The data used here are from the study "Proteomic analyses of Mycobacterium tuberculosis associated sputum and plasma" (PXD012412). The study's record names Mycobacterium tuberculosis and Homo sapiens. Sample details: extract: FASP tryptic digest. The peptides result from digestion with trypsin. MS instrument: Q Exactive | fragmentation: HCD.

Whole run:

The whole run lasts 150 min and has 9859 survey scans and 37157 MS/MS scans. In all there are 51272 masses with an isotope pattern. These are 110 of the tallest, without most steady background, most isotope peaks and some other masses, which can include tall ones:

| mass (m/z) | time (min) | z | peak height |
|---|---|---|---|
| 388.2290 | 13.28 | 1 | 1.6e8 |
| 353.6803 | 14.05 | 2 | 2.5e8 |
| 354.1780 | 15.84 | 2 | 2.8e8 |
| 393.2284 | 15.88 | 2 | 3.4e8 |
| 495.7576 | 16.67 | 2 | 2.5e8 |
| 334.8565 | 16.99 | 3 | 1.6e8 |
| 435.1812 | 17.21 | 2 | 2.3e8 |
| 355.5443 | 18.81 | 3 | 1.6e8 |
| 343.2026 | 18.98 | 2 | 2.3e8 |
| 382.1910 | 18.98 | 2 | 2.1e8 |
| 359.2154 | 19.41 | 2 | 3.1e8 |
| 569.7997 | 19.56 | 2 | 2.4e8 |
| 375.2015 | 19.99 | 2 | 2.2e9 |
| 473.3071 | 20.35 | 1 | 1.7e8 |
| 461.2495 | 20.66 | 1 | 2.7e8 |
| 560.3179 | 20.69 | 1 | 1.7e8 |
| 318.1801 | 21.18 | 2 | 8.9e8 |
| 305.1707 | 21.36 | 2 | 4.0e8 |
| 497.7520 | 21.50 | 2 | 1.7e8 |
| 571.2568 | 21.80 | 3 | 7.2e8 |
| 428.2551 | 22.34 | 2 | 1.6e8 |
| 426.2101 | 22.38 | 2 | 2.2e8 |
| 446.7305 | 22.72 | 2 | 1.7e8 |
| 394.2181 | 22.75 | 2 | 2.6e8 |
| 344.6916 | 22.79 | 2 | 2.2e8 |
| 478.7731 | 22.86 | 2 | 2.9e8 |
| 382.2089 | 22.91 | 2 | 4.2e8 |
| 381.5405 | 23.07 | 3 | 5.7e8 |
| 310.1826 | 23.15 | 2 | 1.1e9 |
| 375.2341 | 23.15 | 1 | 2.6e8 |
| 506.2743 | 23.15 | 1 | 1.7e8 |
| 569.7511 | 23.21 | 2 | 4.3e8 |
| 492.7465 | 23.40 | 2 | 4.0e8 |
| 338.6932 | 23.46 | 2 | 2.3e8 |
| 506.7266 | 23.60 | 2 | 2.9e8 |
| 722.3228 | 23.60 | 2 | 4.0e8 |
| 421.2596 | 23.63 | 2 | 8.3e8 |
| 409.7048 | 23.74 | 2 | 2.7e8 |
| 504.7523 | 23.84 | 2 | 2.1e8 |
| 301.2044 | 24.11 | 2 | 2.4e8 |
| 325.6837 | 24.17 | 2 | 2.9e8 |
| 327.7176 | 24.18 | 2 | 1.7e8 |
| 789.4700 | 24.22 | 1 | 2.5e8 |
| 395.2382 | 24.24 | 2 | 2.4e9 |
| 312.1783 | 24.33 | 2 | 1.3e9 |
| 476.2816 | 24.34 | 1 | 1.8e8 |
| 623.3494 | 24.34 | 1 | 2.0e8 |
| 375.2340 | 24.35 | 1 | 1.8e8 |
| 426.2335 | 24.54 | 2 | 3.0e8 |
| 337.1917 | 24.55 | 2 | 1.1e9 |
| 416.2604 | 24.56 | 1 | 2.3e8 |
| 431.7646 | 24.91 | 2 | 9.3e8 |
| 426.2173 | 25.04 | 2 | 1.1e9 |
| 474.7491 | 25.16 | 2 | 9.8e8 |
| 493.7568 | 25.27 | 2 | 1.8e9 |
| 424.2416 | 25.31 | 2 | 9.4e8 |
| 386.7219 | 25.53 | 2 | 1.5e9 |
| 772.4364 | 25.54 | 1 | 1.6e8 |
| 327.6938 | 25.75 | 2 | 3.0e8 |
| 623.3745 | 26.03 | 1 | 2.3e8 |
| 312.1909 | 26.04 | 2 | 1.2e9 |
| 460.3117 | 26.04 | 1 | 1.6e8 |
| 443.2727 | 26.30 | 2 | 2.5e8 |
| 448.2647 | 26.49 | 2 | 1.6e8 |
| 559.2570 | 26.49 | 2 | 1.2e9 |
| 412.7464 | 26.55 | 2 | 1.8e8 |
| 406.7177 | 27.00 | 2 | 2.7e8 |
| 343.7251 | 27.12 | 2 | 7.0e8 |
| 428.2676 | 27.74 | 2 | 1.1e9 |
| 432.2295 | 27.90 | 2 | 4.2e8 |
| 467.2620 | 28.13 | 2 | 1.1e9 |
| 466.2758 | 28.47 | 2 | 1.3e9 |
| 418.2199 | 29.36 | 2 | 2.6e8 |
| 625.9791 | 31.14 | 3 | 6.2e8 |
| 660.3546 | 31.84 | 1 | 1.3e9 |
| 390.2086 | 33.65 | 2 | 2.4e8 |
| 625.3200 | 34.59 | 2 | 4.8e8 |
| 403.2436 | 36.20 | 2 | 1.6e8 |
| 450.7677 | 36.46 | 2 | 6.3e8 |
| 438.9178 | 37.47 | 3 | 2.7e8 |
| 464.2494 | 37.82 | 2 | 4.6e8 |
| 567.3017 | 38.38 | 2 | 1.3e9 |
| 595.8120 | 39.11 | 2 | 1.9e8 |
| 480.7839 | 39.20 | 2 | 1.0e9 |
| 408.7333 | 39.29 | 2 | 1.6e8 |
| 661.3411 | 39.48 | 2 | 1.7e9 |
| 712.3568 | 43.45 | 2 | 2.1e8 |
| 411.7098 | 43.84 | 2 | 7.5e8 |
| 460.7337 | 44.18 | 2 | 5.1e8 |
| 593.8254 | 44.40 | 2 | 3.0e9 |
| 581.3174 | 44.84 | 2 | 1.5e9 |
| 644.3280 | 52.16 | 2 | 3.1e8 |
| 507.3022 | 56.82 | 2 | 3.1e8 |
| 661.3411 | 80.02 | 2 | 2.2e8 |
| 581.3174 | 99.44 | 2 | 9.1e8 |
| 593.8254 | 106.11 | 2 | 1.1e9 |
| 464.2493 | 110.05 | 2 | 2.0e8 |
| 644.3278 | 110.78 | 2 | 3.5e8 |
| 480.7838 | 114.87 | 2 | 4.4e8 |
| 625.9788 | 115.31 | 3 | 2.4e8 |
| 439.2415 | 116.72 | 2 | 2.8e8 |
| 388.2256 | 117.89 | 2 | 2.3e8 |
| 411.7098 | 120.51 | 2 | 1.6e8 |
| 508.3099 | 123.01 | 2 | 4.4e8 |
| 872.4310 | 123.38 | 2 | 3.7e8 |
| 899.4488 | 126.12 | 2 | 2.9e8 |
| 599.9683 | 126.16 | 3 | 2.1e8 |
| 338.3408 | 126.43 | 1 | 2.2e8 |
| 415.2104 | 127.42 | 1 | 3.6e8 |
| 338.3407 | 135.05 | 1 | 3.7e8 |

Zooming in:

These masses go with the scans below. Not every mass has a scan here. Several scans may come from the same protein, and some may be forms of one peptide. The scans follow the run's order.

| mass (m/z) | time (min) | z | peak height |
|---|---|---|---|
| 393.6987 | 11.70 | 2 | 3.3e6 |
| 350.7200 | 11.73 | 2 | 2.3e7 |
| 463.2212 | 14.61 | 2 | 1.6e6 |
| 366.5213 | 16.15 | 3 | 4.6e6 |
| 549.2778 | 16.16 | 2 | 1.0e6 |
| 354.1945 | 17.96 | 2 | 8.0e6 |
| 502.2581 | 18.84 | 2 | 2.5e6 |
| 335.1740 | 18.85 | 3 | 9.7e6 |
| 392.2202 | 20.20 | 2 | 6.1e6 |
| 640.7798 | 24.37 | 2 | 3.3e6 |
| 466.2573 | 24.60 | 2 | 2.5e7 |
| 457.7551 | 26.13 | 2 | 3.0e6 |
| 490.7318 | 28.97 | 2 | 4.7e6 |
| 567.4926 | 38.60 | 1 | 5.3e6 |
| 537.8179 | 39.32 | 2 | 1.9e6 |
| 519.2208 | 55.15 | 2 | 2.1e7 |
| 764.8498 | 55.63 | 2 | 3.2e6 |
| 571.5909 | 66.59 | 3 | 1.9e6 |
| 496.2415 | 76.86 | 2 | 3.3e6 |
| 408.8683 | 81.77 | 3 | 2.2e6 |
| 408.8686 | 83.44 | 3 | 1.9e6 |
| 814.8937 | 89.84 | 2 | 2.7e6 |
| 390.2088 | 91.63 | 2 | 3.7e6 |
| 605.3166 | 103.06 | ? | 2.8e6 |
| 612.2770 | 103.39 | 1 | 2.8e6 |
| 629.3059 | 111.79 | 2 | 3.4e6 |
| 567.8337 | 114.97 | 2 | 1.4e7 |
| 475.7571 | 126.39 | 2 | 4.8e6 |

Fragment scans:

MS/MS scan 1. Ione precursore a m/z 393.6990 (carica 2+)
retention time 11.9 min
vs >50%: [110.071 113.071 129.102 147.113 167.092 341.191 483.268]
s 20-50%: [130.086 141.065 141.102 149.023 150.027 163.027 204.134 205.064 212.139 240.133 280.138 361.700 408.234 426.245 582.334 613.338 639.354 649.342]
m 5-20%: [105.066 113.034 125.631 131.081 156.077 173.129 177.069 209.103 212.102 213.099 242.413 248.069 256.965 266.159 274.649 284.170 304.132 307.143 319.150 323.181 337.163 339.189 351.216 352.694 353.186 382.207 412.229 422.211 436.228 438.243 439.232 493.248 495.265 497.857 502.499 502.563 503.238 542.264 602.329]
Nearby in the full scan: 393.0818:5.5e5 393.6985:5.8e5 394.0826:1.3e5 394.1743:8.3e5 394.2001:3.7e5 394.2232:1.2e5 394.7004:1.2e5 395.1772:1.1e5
Plausible peptides:
#1 M[Oxidation]GVAAH[Carbamidomethyl]K - 0.75
#2 another sequence or form - 0.25
What each peak is: [(147.113, "y1 +K"), (341.191, "y2 +H[Carbamidomethyl]"), (412.229, "y3 +A"), (483.268, "y4 +A"), (582.334, "y5 +V"), (639.354, "y6 +G"), (205.064, "b2 +M[Oxidation]G"), (304.132, "b3 +V"), (129.102, "y1-18"), (130.086, "y1-17"), (323.181, "y2-18"), (141.065, "b2-64"), (240.133, "b3-64"), (382.207, "b5-64"), (177.069, "a2"), (361.700, "precursor-64(2+)"), (337.163, "internal-AAH[Carbamidomethyl]"), (436.228, "internal-VAAH[Carbamidomethyl]"), (110.071, "H immonium")]

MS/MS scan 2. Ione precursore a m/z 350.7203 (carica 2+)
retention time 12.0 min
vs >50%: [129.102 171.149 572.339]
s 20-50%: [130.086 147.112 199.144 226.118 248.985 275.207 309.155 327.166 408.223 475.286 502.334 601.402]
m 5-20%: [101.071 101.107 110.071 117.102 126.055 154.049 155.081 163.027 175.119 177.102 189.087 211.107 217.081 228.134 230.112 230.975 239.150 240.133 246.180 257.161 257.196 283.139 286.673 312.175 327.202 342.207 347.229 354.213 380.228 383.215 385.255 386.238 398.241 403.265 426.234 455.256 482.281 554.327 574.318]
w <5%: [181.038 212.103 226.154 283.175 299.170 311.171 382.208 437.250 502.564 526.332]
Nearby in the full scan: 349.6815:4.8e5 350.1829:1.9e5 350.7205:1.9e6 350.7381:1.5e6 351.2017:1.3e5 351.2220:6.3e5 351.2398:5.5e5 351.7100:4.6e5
Plausible peptides:
#1 KPGATVK - 0.99
What each peak is: [(147.112, "y1 +K"), (246.180, "y2 +V"), (347.229, "y3 +T"), (475.286, "y5 +GA"), (572.339, "y6 +P"), (286.673, "y6(2+)"), (226.154, "b2 +KP"), (283.175, "b3 +G"), (354.213, "b4 +A"), (455.256, "b5 +T"), (228.134, "b5(2+)"), (554.327, "b6 +V"), (129.102, "y1-18"), (130.086, "y1-17"), (437.250, "b5-18"), (101.107, "a1"), (526.332, "a6"), (342.207, "precursor-17(2+)"), (212.103, "internal-GAT-18"), (226.118, "internal-PGA"), (230.112, "internal-GAT"), (327.166, "internal-PGAT"), (426.234, "internal-PGATV")]

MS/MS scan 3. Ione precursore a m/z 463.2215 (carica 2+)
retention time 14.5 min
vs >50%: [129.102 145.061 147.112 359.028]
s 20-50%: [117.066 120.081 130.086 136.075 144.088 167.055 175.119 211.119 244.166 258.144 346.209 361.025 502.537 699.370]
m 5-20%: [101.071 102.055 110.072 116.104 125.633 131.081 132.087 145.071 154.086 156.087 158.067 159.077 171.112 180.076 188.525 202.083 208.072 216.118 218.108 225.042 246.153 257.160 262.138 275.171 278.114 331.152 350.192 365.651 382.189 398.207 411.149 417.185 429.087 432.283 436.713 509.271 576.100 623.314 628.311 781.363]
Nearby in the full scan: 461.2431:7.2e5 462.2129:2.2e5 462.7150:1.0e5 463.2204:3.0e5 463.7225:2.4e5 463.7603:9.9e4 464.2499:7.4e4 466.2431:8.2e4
Plausible peptides:
#1 SGGTNYAQK - 0.99
What each peak is: [(147.112, "y1 +K"), (275.171, "y2 +Q"), (346.209, "y3 +A"), (509.271, "y4 +Y"), (623.314, "y5 +N"), (145.061, "b2 +SG"), (202.083, "b3 +G"), (129.102, "y1-18"), (130.086, "y1-17"), (257.160, "y2-18"), (258.144, "y2-17"), (382.189, "y7-18(2+)"), (117.066, "a2"), (101.071, "Q immonium"), (136.075, "Y immonium")]

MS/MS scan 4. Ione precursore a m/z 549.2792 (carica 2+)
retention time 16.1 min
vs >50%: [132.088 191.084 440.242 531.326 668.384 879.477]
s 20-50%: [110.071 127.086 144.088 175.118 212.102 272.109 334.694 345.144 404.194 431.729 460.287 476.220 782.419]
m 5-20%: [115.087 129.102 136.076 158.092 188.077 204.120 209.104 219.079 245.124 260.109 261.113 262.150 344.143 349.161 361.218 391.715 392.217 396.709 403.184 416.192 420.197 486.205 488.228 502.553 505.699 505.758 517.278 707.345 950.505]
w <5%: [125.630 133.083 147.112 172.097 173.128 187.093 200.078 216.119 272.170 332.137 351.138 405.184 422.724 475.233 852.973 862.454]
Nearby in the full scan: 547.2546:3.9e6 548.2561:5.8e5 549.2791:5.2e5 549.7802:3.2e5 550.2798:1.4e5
Plausible peptides:
#1 M[Oxidation]APNHAVVSR - 0.99
What each peak is: [(175.118, "y1 +R"), (262.150, "y2 +S"), (361.218, "y3 +V"), (460.287, "y4 +V"), (531.326, "y5 +A"), (668.384, "y6 +H"), (334.694, "y6(2+)"), (782.419, "y7 +N"), (391.715, "y7(2+)"), (879.477, "y8 +P"), (440.242, "y8(2+)"), (950.505, "y9 +A"), (219.079, "b2 +M[Oxidation]A"), (158.092, "y1-17"), (245.124, "y2-17"), (862.454, "y8-17"), (431.729, "y8-17(2+)"), (191.084, "a2"), (517.278, "precursor-64(2+)"), (209.104, "internal-HA"), (212.102, "internal-PN"), (349.161, "internal-PNH"), (420.197, "internal-APNH"), (110.071, "H immonium")]

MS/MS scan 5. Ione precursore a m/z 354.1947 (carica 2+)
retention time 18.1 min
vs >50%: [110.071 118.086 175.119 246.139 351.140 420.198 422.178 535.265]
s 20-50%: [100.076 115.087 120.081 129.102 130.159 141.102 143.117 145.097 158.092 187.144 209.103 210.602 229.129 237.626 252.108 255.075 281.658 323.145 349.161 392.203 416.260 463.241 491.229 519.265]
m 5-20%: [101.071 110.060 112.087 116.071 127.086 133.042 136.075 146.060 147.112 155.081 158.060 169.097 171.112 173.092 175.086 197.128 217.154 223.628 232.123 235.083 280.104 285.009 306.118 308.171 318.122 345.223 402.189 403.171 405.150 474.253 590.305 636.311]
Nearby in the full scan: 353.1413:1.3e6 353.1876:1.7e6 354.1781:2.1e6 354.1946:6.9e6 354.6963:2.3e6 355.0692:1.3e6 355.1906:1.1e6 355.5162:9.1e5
Plausible peptides:
#1 APNHAVV - 0.80
#2 another sequence or form - 0.20
What each peak is: [(118.086, "y1 +V"), (217.154, "y2 +V"), (169.097, "b2 +AP"), (420.198, "b4 +NH"), (210.602, "b4(2+)"), (491.229, "b5 +A"), (590.305, "b6 +V"), (100.076, "y1-18"), (402.189, "b4-18"), (403.171, "b4-17"), (141.102, "a2"), (392.203, "a4"), (463.241, "a5"), (308.171, "internal-HAV"), (323.145, "internal-NHA"), (349.161, "internal-PNH"), (519.265, "internal-PNHAV"), (110.071, "H immonium")]

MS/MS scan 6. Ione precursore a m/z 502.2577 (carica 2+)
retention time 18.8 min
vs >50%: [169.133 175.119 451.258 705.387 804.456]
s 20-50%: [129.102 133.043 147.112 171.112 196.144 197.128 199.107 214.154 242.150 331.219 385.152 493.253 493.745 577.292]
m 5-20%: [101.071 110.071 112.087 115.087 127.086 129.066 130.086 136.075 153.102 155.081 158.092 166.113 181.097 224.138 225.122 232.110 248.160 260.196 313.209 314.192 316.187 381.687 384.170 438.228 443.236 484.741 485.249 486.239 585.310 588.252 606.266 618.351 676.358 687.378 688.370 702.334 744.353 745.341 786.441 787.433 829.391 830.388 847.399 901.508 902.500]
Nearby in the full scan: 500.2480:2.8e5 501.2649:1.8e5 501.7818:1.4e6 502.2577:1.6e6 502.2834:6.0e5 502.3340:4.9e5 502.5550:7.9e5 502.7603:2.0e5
Plausible peptides:
#1 QIC[Carbamidomethyl]VGDRR - 0.99
What each peak is: [(175.119, "y1 +R"), (331.219, "y2 +R"), (381.687, "y6(2+)"), (438.228, "y7(2+) +I"), (242.150, "b2 +QI"), (829.391, "b7"), (158.092, "y1-17"), (313.209, "y2-18"), (314.192, "y2-17"), (486.239, "y4-17"), (585.310, "y5-17"), (744.353, "y6-18"), (745.341, "y6-17"), (224.138, "b2-18"), (225.122, "b2-17"), (384.170, "b3-18"), (385.152, "b3-17"), (101.071, "a1"), (214.154, "a2"), (493.253, "precursor-18(2+)"), (493.745, "precursor-17(2+)"), (112.087, "R-17 immonium"), (133.043, "C(cam) immonium"), (830.388, "b7 isotope")]
Looks chimeric with: TPVSDRVTK/2 at m/z 501.78, with y1 147.112, b2 199.107, y2 248.160, y5 618.351, y6 705.387, y7 804.456, y8 901.508

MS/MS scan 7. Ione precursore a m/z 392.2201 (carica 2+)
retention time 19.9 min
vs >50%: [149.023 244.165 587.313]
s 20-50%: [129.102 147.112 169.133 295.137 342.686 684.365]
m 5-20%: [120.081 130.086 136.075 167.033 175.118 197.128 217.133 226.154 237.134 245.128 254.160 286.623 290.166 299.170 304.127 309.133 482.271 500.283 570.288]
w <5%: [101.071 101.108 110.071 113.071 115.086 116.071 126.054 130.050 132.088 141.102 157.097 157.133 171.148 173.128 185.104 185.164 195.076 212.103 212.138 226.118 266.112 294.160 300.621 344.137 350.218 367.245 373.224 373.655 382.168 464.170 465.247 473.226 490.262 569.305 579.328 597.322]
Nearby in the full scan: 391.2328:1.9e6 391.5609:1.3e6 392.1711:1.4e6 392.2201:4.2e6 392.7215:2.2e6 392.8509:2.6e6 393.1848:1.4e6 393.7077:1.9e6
Plausible peptides:
#1 VPPRIDS - 0.80
#2 another sequence or form - 0.20
What each peak is: [(490.262, "y4"), (587.313, "y5 +P"), (294.160, "y5(2+)"), (684.365, "y6 +P"), (342.686, "y6(2+)"), (197.128, "b2 +VP"), (569.305, "y5-18"), (570.288, "y5-17"), (217.133, "b4-17(2+)"), (169.133, "a2"), (367.245, "internal-PRI"), (482.271, "internal-PRID")]

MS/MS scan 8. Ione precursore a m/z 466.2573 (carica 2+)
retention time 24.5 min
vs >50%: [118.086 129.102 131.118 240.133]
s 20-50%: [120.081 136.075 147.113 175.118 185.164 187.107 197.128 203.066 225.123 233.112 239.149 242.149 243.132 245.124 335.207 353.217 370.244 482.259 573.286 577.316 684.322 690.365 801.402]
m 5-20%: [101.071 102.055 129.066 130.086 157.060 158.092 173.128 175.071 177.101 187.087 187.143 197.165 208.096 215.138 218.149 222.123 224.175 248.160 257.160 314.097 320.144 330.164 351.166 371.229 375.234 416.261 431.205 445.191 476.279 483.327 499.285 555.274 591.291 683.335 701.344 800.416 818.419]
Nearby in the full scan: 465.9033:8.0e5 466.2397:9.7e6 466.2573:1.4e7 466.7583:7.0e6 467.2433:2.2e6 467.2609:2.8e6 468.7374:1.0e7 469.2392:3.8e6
Plausible peptides:
#1 IQKLESDV - 0.99
What each peak is: [(118.086, "y1 +V"), (233.112, "y2 +D"), (320.144, "y3 +S"), (690.365, "y6 +KLE"), (818.419, "y7 +Q"), (242.149, "b2 +IQ"), (370.244, "b3 +K"), (483.327, "b4 +L"), (800.416, "y7-18"), (801.402, "y7-17"), (225.123, "b2-17"), (353.217, "b3-17"), (330.164, "internal-LES"), (371.229, "internal-KLE"), (445.191, "internal-LESD"), (499.285, "internal-QKLE"), (101.071, "Q immonium"), (102.055, "E immonium")]

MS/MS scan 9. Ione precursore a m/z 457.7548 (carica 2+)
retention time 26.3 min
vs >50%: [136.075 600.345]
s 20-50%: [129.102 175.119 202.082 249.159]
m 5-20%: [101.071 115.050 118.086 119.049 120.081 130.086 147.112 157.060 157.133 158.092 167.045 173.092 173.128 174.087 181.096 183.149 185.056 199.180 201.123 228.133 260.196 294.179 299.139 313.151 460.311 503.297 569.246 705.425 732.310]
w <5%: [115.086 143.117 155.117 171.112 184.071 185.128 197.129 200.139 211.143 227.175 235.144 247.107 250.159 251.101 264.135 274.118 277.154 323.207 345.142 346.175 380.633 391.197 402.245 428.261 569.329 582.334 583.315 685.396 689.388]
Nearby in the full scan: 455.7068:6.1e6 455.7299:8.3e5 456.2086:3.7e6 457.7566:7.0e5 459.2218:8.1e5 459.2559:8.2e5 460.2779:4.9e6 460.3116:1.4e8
Plausible peptides:
#1 SNIPTNLR - 0.99
What each peak is: [(175.119, "y1 +R"), (402.245, "y3 +NL"), (503.297, "y4 +T"), (600.345, "y5 +P"), (202.082, "b2 +SN"), (158.092, "y1-17"), (582.334, "y5-18"), (583.315, "y5-17"), (184.071, "b2-18"), (185.056, "b2-17"), (174.087, "a2"), (313.151, "internal-PTN")]

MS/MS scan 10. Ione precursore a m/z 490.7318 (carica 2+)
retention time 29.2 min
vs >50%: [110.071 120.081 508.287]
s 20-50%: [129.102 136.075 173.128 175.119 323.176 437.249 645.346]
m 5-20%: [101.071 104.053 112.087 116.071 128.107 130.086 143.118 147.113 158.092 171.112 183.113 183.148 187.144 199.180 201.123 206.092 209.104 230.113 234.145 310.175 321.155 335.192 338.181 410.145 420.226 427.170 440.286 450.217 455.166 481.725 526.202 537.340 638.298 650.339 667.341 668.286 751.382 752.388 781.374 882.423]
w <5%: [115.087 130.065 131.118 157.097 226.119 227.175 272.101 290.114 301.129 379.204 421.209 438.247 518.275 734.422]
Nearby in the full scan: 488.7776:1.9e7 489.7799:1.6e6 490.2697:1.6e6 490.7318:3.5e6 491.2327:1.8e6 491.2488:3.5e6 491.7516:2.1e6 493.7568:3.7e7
Plausible peptides: no peptide assigned

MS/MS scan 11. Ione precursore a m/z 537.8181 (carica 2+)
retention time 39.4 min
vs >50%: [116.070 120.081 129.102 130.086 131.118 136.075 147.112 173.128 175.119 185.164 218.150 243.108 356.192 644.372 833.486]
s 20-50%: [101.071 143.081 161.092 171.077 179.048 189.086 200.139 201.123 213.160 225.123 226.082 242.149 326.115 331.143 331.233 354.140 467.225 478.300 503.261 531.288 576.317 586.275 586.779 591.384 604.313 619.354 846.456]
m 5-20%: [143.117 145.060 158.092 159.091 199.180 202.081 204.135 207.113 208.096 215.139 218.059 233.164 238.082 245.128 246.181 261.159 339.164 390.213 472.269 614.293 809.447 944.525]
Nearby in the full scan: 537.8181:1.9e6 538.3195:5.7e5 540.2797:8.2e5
Plausible peptides:
#1 LQNQLFIAK - 0.99
What each peak is: [(147.112, "y1 +K"), (218.150, "y2 +A"), (331.233, "y3 +I"), (478.300, "y4 +F"), (591.384, "y5 +L"), (833.486, "y7 +NQ"), (242.149, "b2 +LQ"), (356.192, "b3 +N"), (129.102, "y1-18"), (130.086, "y1-17"), (200.139, "y2-18"), (201.123, "y2-17"), (944.525, "y8-17"), (225.123, "b2-17"), (339.164, "b3-17"), (467.225, "b4-17"), (503.261, "internal-NQLF"), (101.071, "Q immonium"), (120.081, "F immonium")]

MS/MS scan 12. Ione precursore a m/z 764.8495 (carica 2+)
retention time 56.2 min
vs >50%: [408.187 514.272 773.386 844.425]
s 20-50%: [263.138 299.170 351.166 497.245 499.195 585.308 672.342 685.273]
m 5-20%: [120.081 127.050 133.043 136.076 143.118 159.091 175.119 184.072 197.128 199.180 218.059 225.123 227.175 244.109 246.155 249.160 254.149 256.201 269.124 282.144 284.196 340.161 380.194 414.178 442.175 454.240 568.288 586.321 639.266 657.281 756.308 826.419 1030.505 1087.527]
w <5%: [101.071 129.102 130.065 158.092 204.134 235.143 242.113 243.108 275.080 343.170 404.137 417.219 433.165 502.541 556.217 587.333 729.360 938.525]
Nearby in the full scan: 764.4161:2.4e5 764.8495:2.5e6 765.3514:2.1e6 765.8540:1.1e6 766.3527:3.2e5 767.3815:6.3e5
Plausible peptides:
#1 [Gln->pyro-Glu]-QLGC[Carbamidomethyl]GWATSAPGNAR - 0.99
What each peak is: [(175.119, "y1 +R"), (246.155, "y2 +A"), (417.219, "y4 +GN"), (514.272, "y5 +P"), (585.308, "y6 +A"), (672.342, "y7 +S"), (773.386, "y8 +T"), (844.425, "y9 +A"), (1030.505, "y10 +W"), (1087.527, "y11 +G"), (225.123, "b2 +[Gln->pyro-Glu]-QL"), (282.144, "b3 +G"), (442.175, "b4 +C[Carbamidomethyl]"), (499.195, "b5 +G"), (685.273, "b6 +W"), (756.308, "b7 +A"), (158.092, "y1-17"), (343.170, "y3-17"), (497.245, "y5-17"), (568.288, "y6-17"), (826.419, "y9-18"), (197.128, "a2"), (254.149, "a3"), (414.178, "a4"), (657.281, "a6"), (218.059, "internal-GC[Carbamidomethyl]"), (243.108, "internal-GNA"), (244.109, "internal-GW"), (269.124, "internal-PGN"), (275.080, "internal-GC[Carbamidomethyl]G"), (340.161, "internal-APGN"), (404.137, "internal-C[Carbamidomethyl]GW"), (101.071, "Q immonium"), (133.043, "C(cam) immonium"), (159.091, "W immonium")]

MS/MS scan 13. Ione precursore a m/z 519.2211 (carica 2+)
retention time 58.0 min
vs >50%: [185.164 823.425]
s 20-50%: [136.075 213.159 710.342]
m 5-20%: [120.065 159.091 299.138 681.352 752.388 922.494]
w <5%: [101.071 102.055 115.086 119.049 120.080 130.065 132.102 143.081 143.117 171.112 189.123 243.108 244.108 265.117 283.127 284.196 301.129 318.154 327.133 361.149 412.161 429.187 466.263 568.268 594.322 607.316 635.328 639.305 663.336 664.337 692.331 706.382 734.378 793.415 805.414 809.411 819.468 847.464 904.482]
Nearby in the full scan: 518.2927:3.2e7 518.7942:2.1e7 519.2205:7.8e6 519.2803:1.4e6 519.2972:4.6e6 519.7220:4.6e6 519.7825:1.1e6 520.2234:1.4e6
Plausible peptides:
#1 YYWGGQYT - 0.40
#2 another sequence or form - 0.60
What each peak is: [(120.065, "y1 +T"), (283.127, "y2 +Y"), (327.133, "b2 +YY"), (102.055, "y1-18"), (265.117, "y2-18"), (299.138, "a2"), (101.071, "Q immonium"), (136.075, "Y immonium"), (159.091, "W immonium")]

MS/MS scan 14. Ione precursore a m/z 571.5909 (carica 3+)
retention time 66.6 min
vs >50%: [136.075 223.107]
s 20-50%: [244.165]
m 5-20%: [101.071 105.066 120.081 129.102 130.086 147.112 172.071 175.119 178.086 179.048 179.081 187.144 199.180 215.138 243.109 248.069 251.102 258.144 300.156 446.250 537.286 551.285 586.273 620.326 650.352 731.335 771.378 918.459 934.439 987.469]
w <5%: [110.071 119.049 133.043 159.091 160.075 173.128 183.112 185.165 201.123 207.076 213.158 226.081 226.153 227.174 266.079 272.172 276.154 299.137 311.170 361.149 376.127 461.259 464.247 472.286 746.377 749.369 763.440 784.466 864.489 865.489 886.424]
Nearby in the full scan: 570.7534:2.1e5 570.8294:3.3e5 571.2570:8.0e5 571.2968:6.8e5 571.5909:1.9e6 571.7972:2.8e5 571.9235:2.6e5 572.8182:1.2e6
Plausible peptides: no confident match

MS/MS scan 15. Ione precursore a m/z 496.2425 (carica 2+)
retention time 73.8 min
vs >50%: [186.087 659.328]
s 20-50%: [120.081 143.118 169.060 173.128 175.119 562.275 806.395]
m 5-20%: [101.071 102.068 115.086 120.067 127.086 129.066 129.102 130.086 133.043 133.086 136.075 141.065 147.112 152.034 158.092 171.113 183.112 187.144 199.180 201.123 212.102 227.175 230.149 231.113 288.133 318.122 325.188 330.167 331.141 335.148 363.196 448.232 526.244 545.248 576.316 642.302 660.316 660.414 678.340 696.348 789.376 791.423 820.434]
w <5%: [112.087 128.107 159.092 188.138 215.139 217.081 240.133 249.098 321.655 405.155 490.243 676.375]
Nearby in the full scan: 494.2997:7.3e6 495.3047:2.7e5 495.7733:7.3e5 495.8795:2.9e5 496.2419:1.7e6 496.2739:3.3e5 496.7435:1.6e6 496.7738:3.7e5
Plausible peptides:
#1 GQFPNLC[Carbamidomethyl]R - 0.99
What each peak is: [(175.119, "y1 +R"), (335.148, "y2 +C[Carbamidomethyl]"), (448.232, "y3 +L"), (562.275, "y4 +N"), (659.328, "y5 +P"), (330.167, "y5(2+)"), (806.395, "y6 +F"), (186.087, "b2 +GQ"), (318.122, "y2-17"), (545.248, "y4-17"), (642.302, "y5-17"), (321.655, "y5-17(2+)"), (789.376, "y6-17"), (169.060, "b2-17"), (526.244, "b5-18"), (158.092, "a2"), (212.102, "internal-PN"), (325.188, "internal-PNL"), (101.071, "Q immonium"), (112.087, "R-17 immonium"), (120.081, "F immonium"), (133.043, "C(cam) immonium")]

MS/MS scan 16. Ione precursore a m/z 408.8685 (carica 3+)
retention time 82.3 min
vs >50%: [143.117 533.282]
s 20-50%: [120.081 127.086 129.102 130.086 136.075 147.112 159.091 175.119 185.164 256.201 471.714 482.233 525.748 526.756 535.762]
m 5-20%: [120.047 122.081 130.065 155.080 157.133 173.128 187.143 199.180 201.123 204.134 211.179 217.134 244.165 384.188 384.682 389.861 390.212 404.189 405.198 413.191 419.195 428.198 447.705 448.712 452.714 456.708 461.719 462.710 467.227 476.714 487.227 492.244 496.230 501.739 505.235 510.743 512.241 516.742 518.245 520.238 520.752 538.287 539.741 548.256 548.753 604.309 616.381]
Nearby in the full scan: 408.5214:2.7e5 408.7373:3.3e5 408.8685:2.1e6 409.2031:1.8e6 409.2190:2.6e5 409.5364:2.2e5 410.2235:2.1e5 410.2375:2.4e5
Plausible peptides:
#1 ATKC[Carbamidomethyl]FQWQR - 0.50
#2 another sequence or form - 0.50
What each peak is: [(175.119, "y1 +R"), (462.710, "y6(2+)"), (526.756, "y7(2+) +K"), (461.719, "b7(2+)"), (525.748, "b8(2+) +Q"), (518.245, "y7-17(2+)"), (155.080, "b2-18"), (452.714, "b7-18(2+)"), (516.742, "b8-18(2+)"), (120.081, "F immonium"), (159.091, "W immonium")]

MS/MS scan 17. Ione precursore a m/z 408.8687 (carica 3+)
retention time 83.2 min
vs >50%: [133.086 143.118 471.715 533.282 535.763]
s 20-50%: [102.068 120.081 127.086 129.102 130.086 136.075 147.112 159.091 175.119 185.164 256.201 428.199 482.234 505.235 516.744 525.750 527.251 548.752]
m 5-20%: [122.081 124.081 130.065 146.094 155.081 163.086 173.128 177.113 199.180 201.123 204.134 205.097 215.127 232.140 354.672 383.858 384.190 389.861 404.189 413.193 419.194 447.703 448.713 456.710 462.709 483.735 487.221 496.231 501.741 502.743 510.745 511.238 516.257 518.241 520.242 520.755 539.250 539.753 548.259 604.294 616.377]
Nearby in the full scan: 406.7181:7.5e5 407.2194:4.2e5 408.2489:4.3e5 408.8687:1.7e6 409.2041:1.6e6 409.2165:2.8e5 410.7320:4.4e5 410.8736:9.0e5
Plausible peptides: not identified

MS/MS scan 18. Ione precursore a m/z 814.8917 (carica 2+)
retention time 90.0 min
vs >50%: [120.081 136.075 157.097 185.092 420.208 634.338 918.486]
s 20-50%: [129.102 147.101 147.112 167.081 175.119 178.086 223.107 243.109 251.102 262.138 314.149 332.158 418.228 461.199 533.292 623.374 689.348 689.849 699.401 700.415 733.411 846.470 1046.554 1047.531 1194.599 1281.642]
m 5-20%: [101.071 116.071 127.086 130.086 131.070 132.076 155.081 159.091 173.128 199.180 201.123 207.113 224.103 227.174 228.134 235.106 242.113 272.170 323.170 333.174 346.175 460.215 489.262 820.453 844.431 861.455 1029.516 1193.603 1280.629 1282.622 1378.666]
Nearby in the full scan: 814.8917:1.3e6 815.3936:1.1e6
Plausible peptides:
#1 YSPSFQ[Deamidated]GQVTISADK - 0.98
What each peak is: [(147.112, "y1 +K"), (262.138, "y2 +D"), (333.174, "y3 +A"), (420.208, "y4 +S"), (533.292, "y5 +I"), (634.338, "y6 +T"), (733.411, "y7 +V"), (861.455, "y8 +Q"), (918.486, "y9 +G"), (1047.531, "y10 +Q[Deamidated]"), (1194.599, "y11 +F"), (1281.642, "y12 +S"), (1378.666, "y13 +P"), (689.849, "y13(2+)"), (251.102, "b2 +YS"), (129.102, "y1-18"), (130.086, "y1-17"), (844.431, "y8-17"), (1029.516, "y10-18"), (223.107, "a2"), (157.097, "internal-SP-28"), (167.081, "internal-SP-18"), (173.128, "internal-VT-28"), (185.092, "internal-SP"), (201.123, "internal-VT"), (207.113, "internal-SF-28"), (228.134, "internal-QV"), (235.106, "internal-SF"), (314.149, "internal-PSF-18"), (332.158, "internal-PSF"), (461.199, "internal-PSFQ[Deamidated]"), (101.071, "Q immonium"), (120.081, "F immonium"), (136.075, "Y immonium")]

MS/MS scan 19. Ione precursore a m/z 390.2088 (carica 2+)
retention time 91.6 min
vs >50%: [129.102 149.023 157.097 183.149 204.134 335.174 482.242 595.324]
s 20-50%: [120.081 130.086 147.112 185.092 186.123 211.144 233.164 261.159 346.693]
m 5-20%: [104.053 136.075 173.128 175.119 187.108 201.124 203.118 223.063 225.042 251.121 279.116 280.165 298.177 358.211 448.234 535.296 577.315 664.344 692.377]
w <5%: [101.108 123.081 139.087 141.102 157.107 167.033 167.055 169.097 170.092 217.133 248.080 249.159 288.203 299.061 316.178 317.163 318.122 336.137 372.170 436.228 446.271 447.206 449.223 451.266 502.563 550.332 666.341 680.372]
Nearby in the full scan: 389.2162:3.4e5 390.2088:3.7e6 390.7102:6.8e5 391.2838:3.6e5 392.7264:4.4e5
Plausible peptides:
#1 SPLFMGK - 0.99
What each peak is: [(147.112, "y1 +K"), (204.134, "y2 +G"), (335.174, "y3 +M"), (482.242, "y4 +F"), (595.324, "y5 +L"), (692.377, "y6 +P"), (346.693, "y6(2+)"), (185.092, "b2 +SP"), (298.177, "b3 +L"), (129.102, "y1-18"), (130.086, "y1-17"), (186.123, "y2-18"), (187.108, "y2-17"), (317.163, "y3-18"), (280.165, "b3-18"), (157.097, "a2"), (183.149, "internal-PL-28"), (211.144, "internal-PL"), (233.164, "internal-LF-28"), (251.121, "internal-FM-28"), (261.159, "internal-LF"), (279.116, "internal-FM"), (336.137, "internal-FMG"), (358.211, "internal-PLF"), (449.223, "internal-LFMG"), (101.108, "K immonium"), (104.053, "M immonium"), (120.081, "F immonium")]

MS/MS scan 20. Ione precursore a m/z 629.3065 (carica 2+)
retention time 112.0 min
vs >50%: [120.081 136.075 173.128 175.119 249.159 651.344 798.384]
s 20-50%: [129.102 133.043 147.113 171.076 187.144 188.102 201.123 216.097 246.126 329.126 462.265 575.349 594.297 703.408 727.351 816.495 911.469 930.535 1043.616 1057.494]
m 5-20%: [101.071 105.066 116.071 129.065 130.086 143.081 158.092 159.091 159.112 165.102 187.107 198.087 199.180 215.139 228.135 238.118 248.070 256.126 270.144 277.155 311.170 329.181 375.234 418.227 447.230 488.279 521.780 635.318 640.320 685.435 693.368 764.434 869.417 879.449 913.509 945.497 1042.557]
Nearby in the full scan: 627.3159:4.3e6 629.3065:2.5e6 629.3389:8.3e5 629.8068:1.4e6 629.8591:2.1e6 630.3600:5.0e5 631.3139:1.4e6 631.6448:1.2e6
Plausible peptides:
#1 SISTAYMELSR - 0.99
What each peak is: [(175.119, "y1 +R"), (375.234, "y3 +LS"), (635.318, "y5 +ME"), (798.384, "y6 +Y"), (869.417, "y7 +A"), (1057.494, "y9 +ST"), (201.123, "b2 +SI"), (158.092, "y1-17"), (270.144, "b3-18"), (173.128, "a2"), (136.075, "Y immonium")]

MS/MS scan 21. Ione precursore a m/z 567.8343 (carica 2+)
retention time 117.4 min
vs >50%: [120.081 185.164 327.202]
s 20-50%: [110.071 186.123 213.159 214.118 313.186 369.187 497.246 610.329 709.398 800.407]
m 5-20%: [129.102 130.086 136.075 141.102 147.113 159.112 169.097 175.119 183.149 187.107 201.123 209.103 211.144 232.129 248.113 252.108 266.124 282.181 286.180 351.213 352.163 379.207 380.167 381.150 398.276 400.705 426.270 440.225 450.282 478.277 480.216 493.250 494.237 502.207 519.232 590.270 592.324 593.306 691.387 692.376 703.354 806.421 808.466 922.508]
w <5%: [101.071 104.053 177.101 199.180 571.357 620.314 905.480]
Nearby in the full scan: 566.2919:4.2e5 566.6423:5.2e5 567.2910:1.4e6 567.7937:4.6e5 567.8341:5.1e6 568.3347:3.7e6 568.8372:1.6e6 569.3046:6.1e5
Plausible peptides:
#1 LVNVVLGAHNV - 0.99
What each peak is: [(232.129, "y2 +NV"), (369.187, "y3 +H"), (440.225, "y4 +A"), (497.246, "y5 +G"), (610.329, "y6 +L"), (709.398, "y7 +V"), (808.466, "y8 +V"), (922.508, "y9 +N"), (213.159, "b2 +LV"), (327.202, "b3 +N"), (426.270, "b4 +V"), (214.118, "y2-18"), (352.163, "y3-17"), (480.216, "y5-17"), (593.306, "y6-17"), (692.376, "y7-17"), (905.480, "y9-17"), (185.164, "a2"), (398.276, "a4"), (209.103, "internal-AH"), (252.108, "internal-HN"), (266.124, "internal-GAH"), (313.186, "internal-VNV"), (379.207, "internal-LGAH"), (380.167, "internal-GAHN"), (110.071, "H immonium")]

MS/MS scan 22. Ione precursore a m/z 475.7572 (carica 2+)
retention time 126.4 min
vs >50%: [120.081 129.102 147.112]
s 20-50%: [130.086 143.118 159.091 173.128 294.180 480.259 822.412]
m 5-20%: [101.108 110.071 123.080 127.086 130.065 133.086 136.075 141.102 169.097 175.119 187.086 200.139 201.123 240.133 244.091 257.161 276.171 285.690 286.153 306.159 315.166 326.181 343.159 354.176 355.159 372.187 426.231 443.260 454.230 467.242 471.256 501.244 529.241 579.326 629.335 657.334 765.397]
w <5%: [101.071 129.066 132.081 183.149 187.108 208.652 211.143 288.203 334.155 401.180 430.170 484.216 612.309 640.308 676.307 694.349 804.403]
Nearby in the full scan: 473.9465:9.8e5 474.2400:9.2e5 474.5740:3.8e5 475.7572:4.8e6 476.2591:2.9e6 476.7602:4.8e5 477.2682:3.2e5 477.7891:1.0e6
Plausible peptides:
#1 KGADVWFK - 0.99
What each peak is: [(147.112, "y1 +K"), (294.180, "y2 +F"), (480.259, "y3 +W"), (579.326, "y4 +V"), (694.349, "y5 +D"), (765.397, "y6 +A"), (822.412, "y7 +G"), (257.161, "b3 +KGA"), (372.187, "b4 +D"), (471.256, "b5 +V"), (657.334, "b6 +W"), (804.403, "b7 +F"), (129.102, "y1-18"), (130.086, "y1-17"), (276.171, "y2-18"), (169.097, "b2-17"), (240.133, "b3-17"), (354.176, "b4-18"), (355.159, "b4-17"), (454.230, "b5-17"), (640.308, "b6-17"), (101.108, "a1"), (443.260, "a5"), (629.335, "a6"), (467.242, "precursor-17(2+)"), (101.071, "internal-GA-28"), (129.066, "internal-GA"), (244.091, "internal-GAD"), (286.153, "internal-VW"), (306.159, "internal-WF-28"), (334.155, "internal-WF"), (343.159, "internal-GADV"), (401.180, "internal-DVW"), (120.081, "F immonium"), (159.091, "W immonium")]

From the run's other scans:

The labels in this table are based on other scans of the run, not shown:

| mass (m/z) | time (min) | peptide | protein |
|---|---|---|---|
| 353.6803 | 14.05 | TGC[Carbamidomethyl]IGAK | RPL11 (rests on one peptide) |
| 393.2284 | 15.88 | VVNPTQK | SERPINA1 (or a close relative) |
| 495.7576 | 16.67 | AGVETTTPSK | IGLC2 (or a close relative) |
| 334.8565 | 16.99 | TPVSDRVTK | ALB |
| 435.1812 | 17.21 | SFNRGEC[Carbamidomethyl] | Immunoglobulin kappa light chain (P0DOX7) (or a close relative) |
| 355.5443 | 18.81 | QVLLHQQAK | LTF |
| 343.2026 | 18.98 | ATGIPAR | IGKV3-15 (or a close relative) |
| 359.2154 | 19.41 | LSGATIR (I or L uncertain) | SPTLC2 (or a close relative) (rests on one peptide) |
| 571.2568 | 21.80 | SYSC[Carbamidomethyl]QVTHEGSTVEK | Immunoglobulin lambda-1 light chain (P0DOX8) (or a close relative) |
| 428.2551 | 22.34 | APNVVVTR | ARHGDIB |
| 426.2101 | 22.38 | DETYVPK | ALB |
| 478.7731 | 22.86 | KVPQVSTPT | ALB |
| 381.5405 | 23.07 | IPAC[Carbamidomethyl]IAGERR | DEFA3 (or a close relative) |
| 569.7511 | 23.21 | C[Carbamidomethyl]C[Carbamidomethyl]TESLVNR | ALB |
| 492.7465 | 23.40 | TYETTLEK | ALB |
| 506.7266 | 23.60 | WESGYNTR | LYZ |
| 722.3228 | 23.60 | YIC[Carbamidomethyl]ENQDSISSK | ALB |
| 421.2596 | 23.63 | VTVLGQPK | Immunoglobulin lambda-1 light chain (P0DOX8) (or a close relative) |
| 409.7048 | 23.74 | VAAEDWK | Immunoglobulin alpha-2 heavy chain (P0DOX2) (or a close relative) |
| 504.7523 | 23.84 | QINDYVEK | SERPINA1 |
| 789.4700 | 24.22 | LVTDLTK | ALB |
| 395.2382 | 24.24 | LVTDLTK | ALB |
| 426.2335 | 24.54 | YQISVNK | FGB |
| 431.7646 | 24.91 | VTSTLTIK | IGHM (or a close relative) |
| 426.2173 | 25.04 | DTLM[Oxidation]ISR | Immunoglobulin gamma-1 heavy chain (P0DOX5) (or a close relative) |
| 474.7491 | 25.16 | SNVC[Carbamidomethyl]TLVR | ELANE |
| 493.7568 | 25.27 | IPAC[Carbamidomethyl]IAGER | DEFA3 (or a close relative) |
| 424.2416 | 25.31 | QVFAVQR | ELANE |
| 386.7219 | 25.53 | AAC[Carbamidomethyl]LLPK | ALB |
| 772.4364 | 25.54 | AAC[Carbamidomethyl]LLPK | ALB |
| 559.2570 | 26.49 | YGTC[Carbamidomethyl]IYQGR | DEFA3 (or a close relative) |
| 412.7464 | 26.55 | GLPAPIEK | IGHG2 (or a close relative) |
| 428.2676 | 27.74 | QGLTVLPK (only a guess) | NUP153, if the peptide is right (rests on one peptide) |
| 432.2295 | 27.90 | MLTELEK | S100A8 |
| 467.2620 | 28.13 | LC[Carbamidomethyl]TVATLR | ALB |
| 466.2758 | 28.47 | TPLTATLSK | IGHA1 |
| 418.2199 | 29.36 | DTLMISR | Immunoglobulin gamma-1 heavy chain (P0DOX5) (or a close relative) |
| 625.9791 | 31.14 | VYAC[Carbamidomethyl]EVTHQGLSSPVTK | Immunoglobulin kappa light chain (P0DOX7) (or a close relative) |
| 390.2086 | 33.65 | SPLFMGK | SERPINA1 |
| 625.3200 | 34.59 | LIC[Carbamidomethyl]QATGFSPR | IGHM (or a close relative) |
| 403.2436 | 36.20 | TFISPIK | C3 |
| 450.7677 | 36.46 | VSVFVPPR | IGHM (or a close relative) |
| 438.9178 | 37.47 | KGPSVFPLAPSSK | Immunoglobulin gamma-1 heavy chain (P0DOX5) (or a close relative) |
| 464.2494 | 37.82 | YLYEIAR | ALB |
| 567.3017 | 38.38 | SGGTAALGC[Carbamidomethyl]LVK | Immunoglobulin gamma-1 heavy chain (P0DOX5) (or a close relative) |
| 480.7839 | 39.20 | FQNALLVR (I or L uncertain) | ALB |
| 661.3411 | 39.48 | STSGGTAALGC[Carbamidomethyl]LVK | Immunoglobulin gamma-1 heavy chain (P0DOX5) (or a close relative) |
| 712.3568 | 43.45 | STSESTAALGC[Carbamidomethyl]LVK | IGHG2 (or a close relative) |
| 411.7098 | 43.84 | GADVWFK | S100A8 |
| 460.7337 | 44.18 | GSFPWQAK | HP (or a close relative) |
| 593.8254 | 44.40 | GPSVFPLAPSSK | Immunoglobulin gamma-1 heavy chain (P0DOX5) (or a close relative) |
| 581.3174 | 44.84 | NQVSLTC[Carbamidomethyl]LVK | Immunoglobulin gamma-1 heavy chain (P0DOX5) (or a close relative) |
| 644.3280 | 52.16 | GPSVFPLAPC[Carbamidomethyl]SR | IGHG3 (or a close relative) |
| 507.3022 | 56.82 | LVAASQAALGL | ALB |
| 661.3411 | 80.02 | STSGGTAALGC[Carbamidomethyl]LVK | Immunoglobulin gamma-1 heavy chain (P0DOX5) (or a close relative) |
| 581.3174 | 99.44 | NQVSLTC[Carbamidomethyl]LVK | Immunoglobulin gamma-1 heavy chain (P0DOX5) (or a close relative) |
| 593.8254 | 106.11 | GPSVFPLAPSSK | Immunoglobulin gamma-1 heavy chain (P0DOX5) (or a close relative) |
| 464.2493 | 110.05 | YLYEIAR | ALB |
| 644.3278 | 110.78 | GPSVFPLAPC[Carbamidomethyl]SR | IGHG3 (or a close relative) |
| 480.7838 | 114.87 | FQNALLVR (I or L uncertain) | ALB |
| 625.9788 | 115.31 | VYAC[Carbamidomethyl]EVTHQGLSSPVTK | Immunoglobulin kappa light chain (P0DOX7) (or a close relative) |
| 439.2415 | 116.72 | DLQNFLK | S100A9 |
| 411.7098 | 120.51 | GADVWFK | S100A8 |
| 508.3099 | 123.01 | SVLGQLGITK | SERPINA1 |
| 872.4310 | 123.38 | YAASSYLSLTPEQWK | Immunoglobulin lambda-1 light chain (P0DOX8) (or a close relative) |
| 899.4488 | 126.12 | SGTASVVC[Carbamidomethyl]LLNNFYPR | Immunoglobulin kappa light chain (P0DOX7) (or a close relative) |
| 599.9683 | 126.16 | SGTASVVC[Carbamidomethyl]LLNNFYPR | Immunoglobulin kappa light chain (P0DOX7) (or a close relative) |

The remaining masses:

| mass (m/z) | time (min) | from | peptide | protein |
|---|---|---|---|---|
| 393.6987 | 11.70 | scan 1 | M[Oxidation]GVAAH[Carbamidomethyl]K (uncertain) | S100A8, if the peptide is right |
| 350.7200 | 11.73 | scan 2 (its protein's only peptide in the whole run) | KPGATVK | IGHV1-69-2 (rests on one peptide) |
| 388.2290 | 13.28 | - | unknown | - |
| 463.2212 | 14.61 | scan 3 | SGGTNYAQK | IGHV1-2 |
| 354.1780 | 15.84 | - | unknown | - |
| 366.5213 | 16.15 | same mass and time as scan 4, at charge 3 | M[Oxidation]APNHAVVSR | LTF |
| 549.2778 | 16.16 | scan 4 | M[Oxidation]APNHAVVSR | LTF |
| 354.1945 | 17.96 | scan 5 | APNHAVV (uncertain) | LTF (or a close relative), if the peptide is right |
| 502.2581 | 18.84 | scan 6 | QIC[Carbamidomethyl]VGDRR | CTSG |
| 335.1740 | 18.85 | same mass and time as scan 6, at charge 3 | QIC[Carbamidomethyl]VGDRR | CTSG |
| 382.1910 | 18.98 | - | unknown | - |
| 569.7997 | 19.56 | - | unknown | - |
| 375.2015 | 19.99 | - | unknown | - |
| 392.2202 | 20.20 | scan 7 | VPPRIDS (uncertain) | LTF, if the peptide is right |
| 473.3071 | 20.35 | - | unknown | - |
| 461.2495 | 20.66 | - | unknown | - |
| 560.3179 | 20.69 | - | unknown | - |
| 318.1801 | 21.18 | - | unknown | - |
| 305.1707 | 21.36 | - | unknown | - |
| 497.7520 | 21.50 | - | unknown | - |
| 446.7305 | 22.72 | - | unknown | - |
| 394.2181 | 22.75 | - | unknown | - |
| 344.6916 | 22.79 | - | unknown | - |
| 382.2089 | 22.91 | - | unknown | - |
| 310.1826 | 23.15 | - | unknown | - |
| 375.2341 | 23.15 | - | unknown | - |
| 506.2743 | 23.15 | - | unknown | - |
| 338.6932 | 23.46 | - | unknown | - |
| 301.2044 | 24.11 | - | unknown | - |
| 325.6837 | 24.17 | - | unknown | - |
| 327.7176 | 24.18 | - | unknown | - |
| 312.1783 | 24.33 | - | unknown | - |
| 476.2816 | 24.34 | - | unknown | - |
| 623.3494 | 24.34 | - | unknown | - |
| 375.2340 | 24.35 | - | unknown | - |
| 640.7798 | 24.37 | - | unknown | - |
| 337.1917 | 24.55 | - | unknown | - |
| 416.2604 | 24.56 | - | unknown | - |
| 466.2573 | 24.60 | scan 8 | IQKLESDV | FGB |
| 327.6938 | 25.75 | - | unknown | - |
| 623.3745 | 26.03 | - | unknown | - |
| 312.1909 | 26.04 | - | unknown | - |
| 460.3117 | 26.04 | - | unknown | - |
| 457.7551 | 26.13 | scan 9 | SNIPTNLR | FGB |
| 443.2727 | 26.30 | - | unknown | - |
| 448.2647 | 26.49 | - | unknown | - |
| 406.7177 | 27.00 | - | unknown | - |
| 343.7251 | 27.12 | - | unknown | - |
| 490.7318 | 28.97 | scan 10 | unknown | - |
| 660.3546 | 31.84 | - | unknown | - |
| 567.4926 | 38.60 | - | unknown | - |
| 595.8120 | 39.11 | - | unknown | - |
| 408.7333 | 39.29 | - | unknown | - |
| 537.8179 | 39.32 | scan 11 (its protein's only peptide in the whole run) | LQNQLFIAK | P2RY13 (rests on one peptide) |
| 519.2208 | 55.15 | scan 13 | YYWGGQYT (only a guess) | FGB, if the peptide is right |
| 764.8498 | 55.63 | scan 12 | [Gln->pyro-Glu]-QLGC[Carbamidomethyl]GWATSAPGNAR | DMBT1 |
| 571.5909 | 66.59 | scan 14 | unknown | - |
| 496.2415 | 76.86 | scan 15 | GQFPNLC[Carbamidomethyl]R | LTF |
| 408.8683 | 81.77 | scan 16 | ATKC[Carbamidomethyl]FQWQR (uncertain) | LTF, if the peptide is right |
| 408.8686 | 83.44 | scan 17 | unknown | - |
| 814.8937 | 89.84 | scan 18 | YSPSFQ[Deamidated]GQVTISADK | IGHV5-51 |
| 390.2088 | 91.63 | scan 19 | SPLFMGK | SERPINA1 |
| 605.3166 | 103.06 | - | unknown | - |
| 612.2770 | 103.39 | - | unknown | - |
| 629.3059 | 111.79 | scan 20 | SISTAYMELSR | IGHV1-2 |
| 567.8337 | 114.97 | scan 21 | LVNVVLGAHNV | PRTN3 |
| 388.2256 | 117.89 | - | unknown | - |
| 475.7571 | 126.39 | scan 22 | KGADVWFK | S100A8 |
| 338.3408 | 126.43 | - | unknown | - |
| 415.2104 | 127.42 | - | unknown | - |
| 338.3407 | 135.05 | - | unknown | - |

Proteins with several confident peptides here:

- Scans 3 and 20: 2 peptides of Immunoglobulin heavy variable 1-2 (IGHV1-2, P23083). These scans cover residues 74-82 and 94-104 of its 117 residues.
- Scans 4 and 15: 2 peptides of Lactotransferrin (LTF, P02788). These scans cover residues 183-190 and 612-621 of its 710 residues. Scans 5, 7 and 16 may belong here too.
- Scans 8 and 9: 2 peptides of Fibrinogen beta chain (FGB, P02675). These scans cover residues 189-196 and 209-216 of its 491 residues. Scan 13 may belong here too.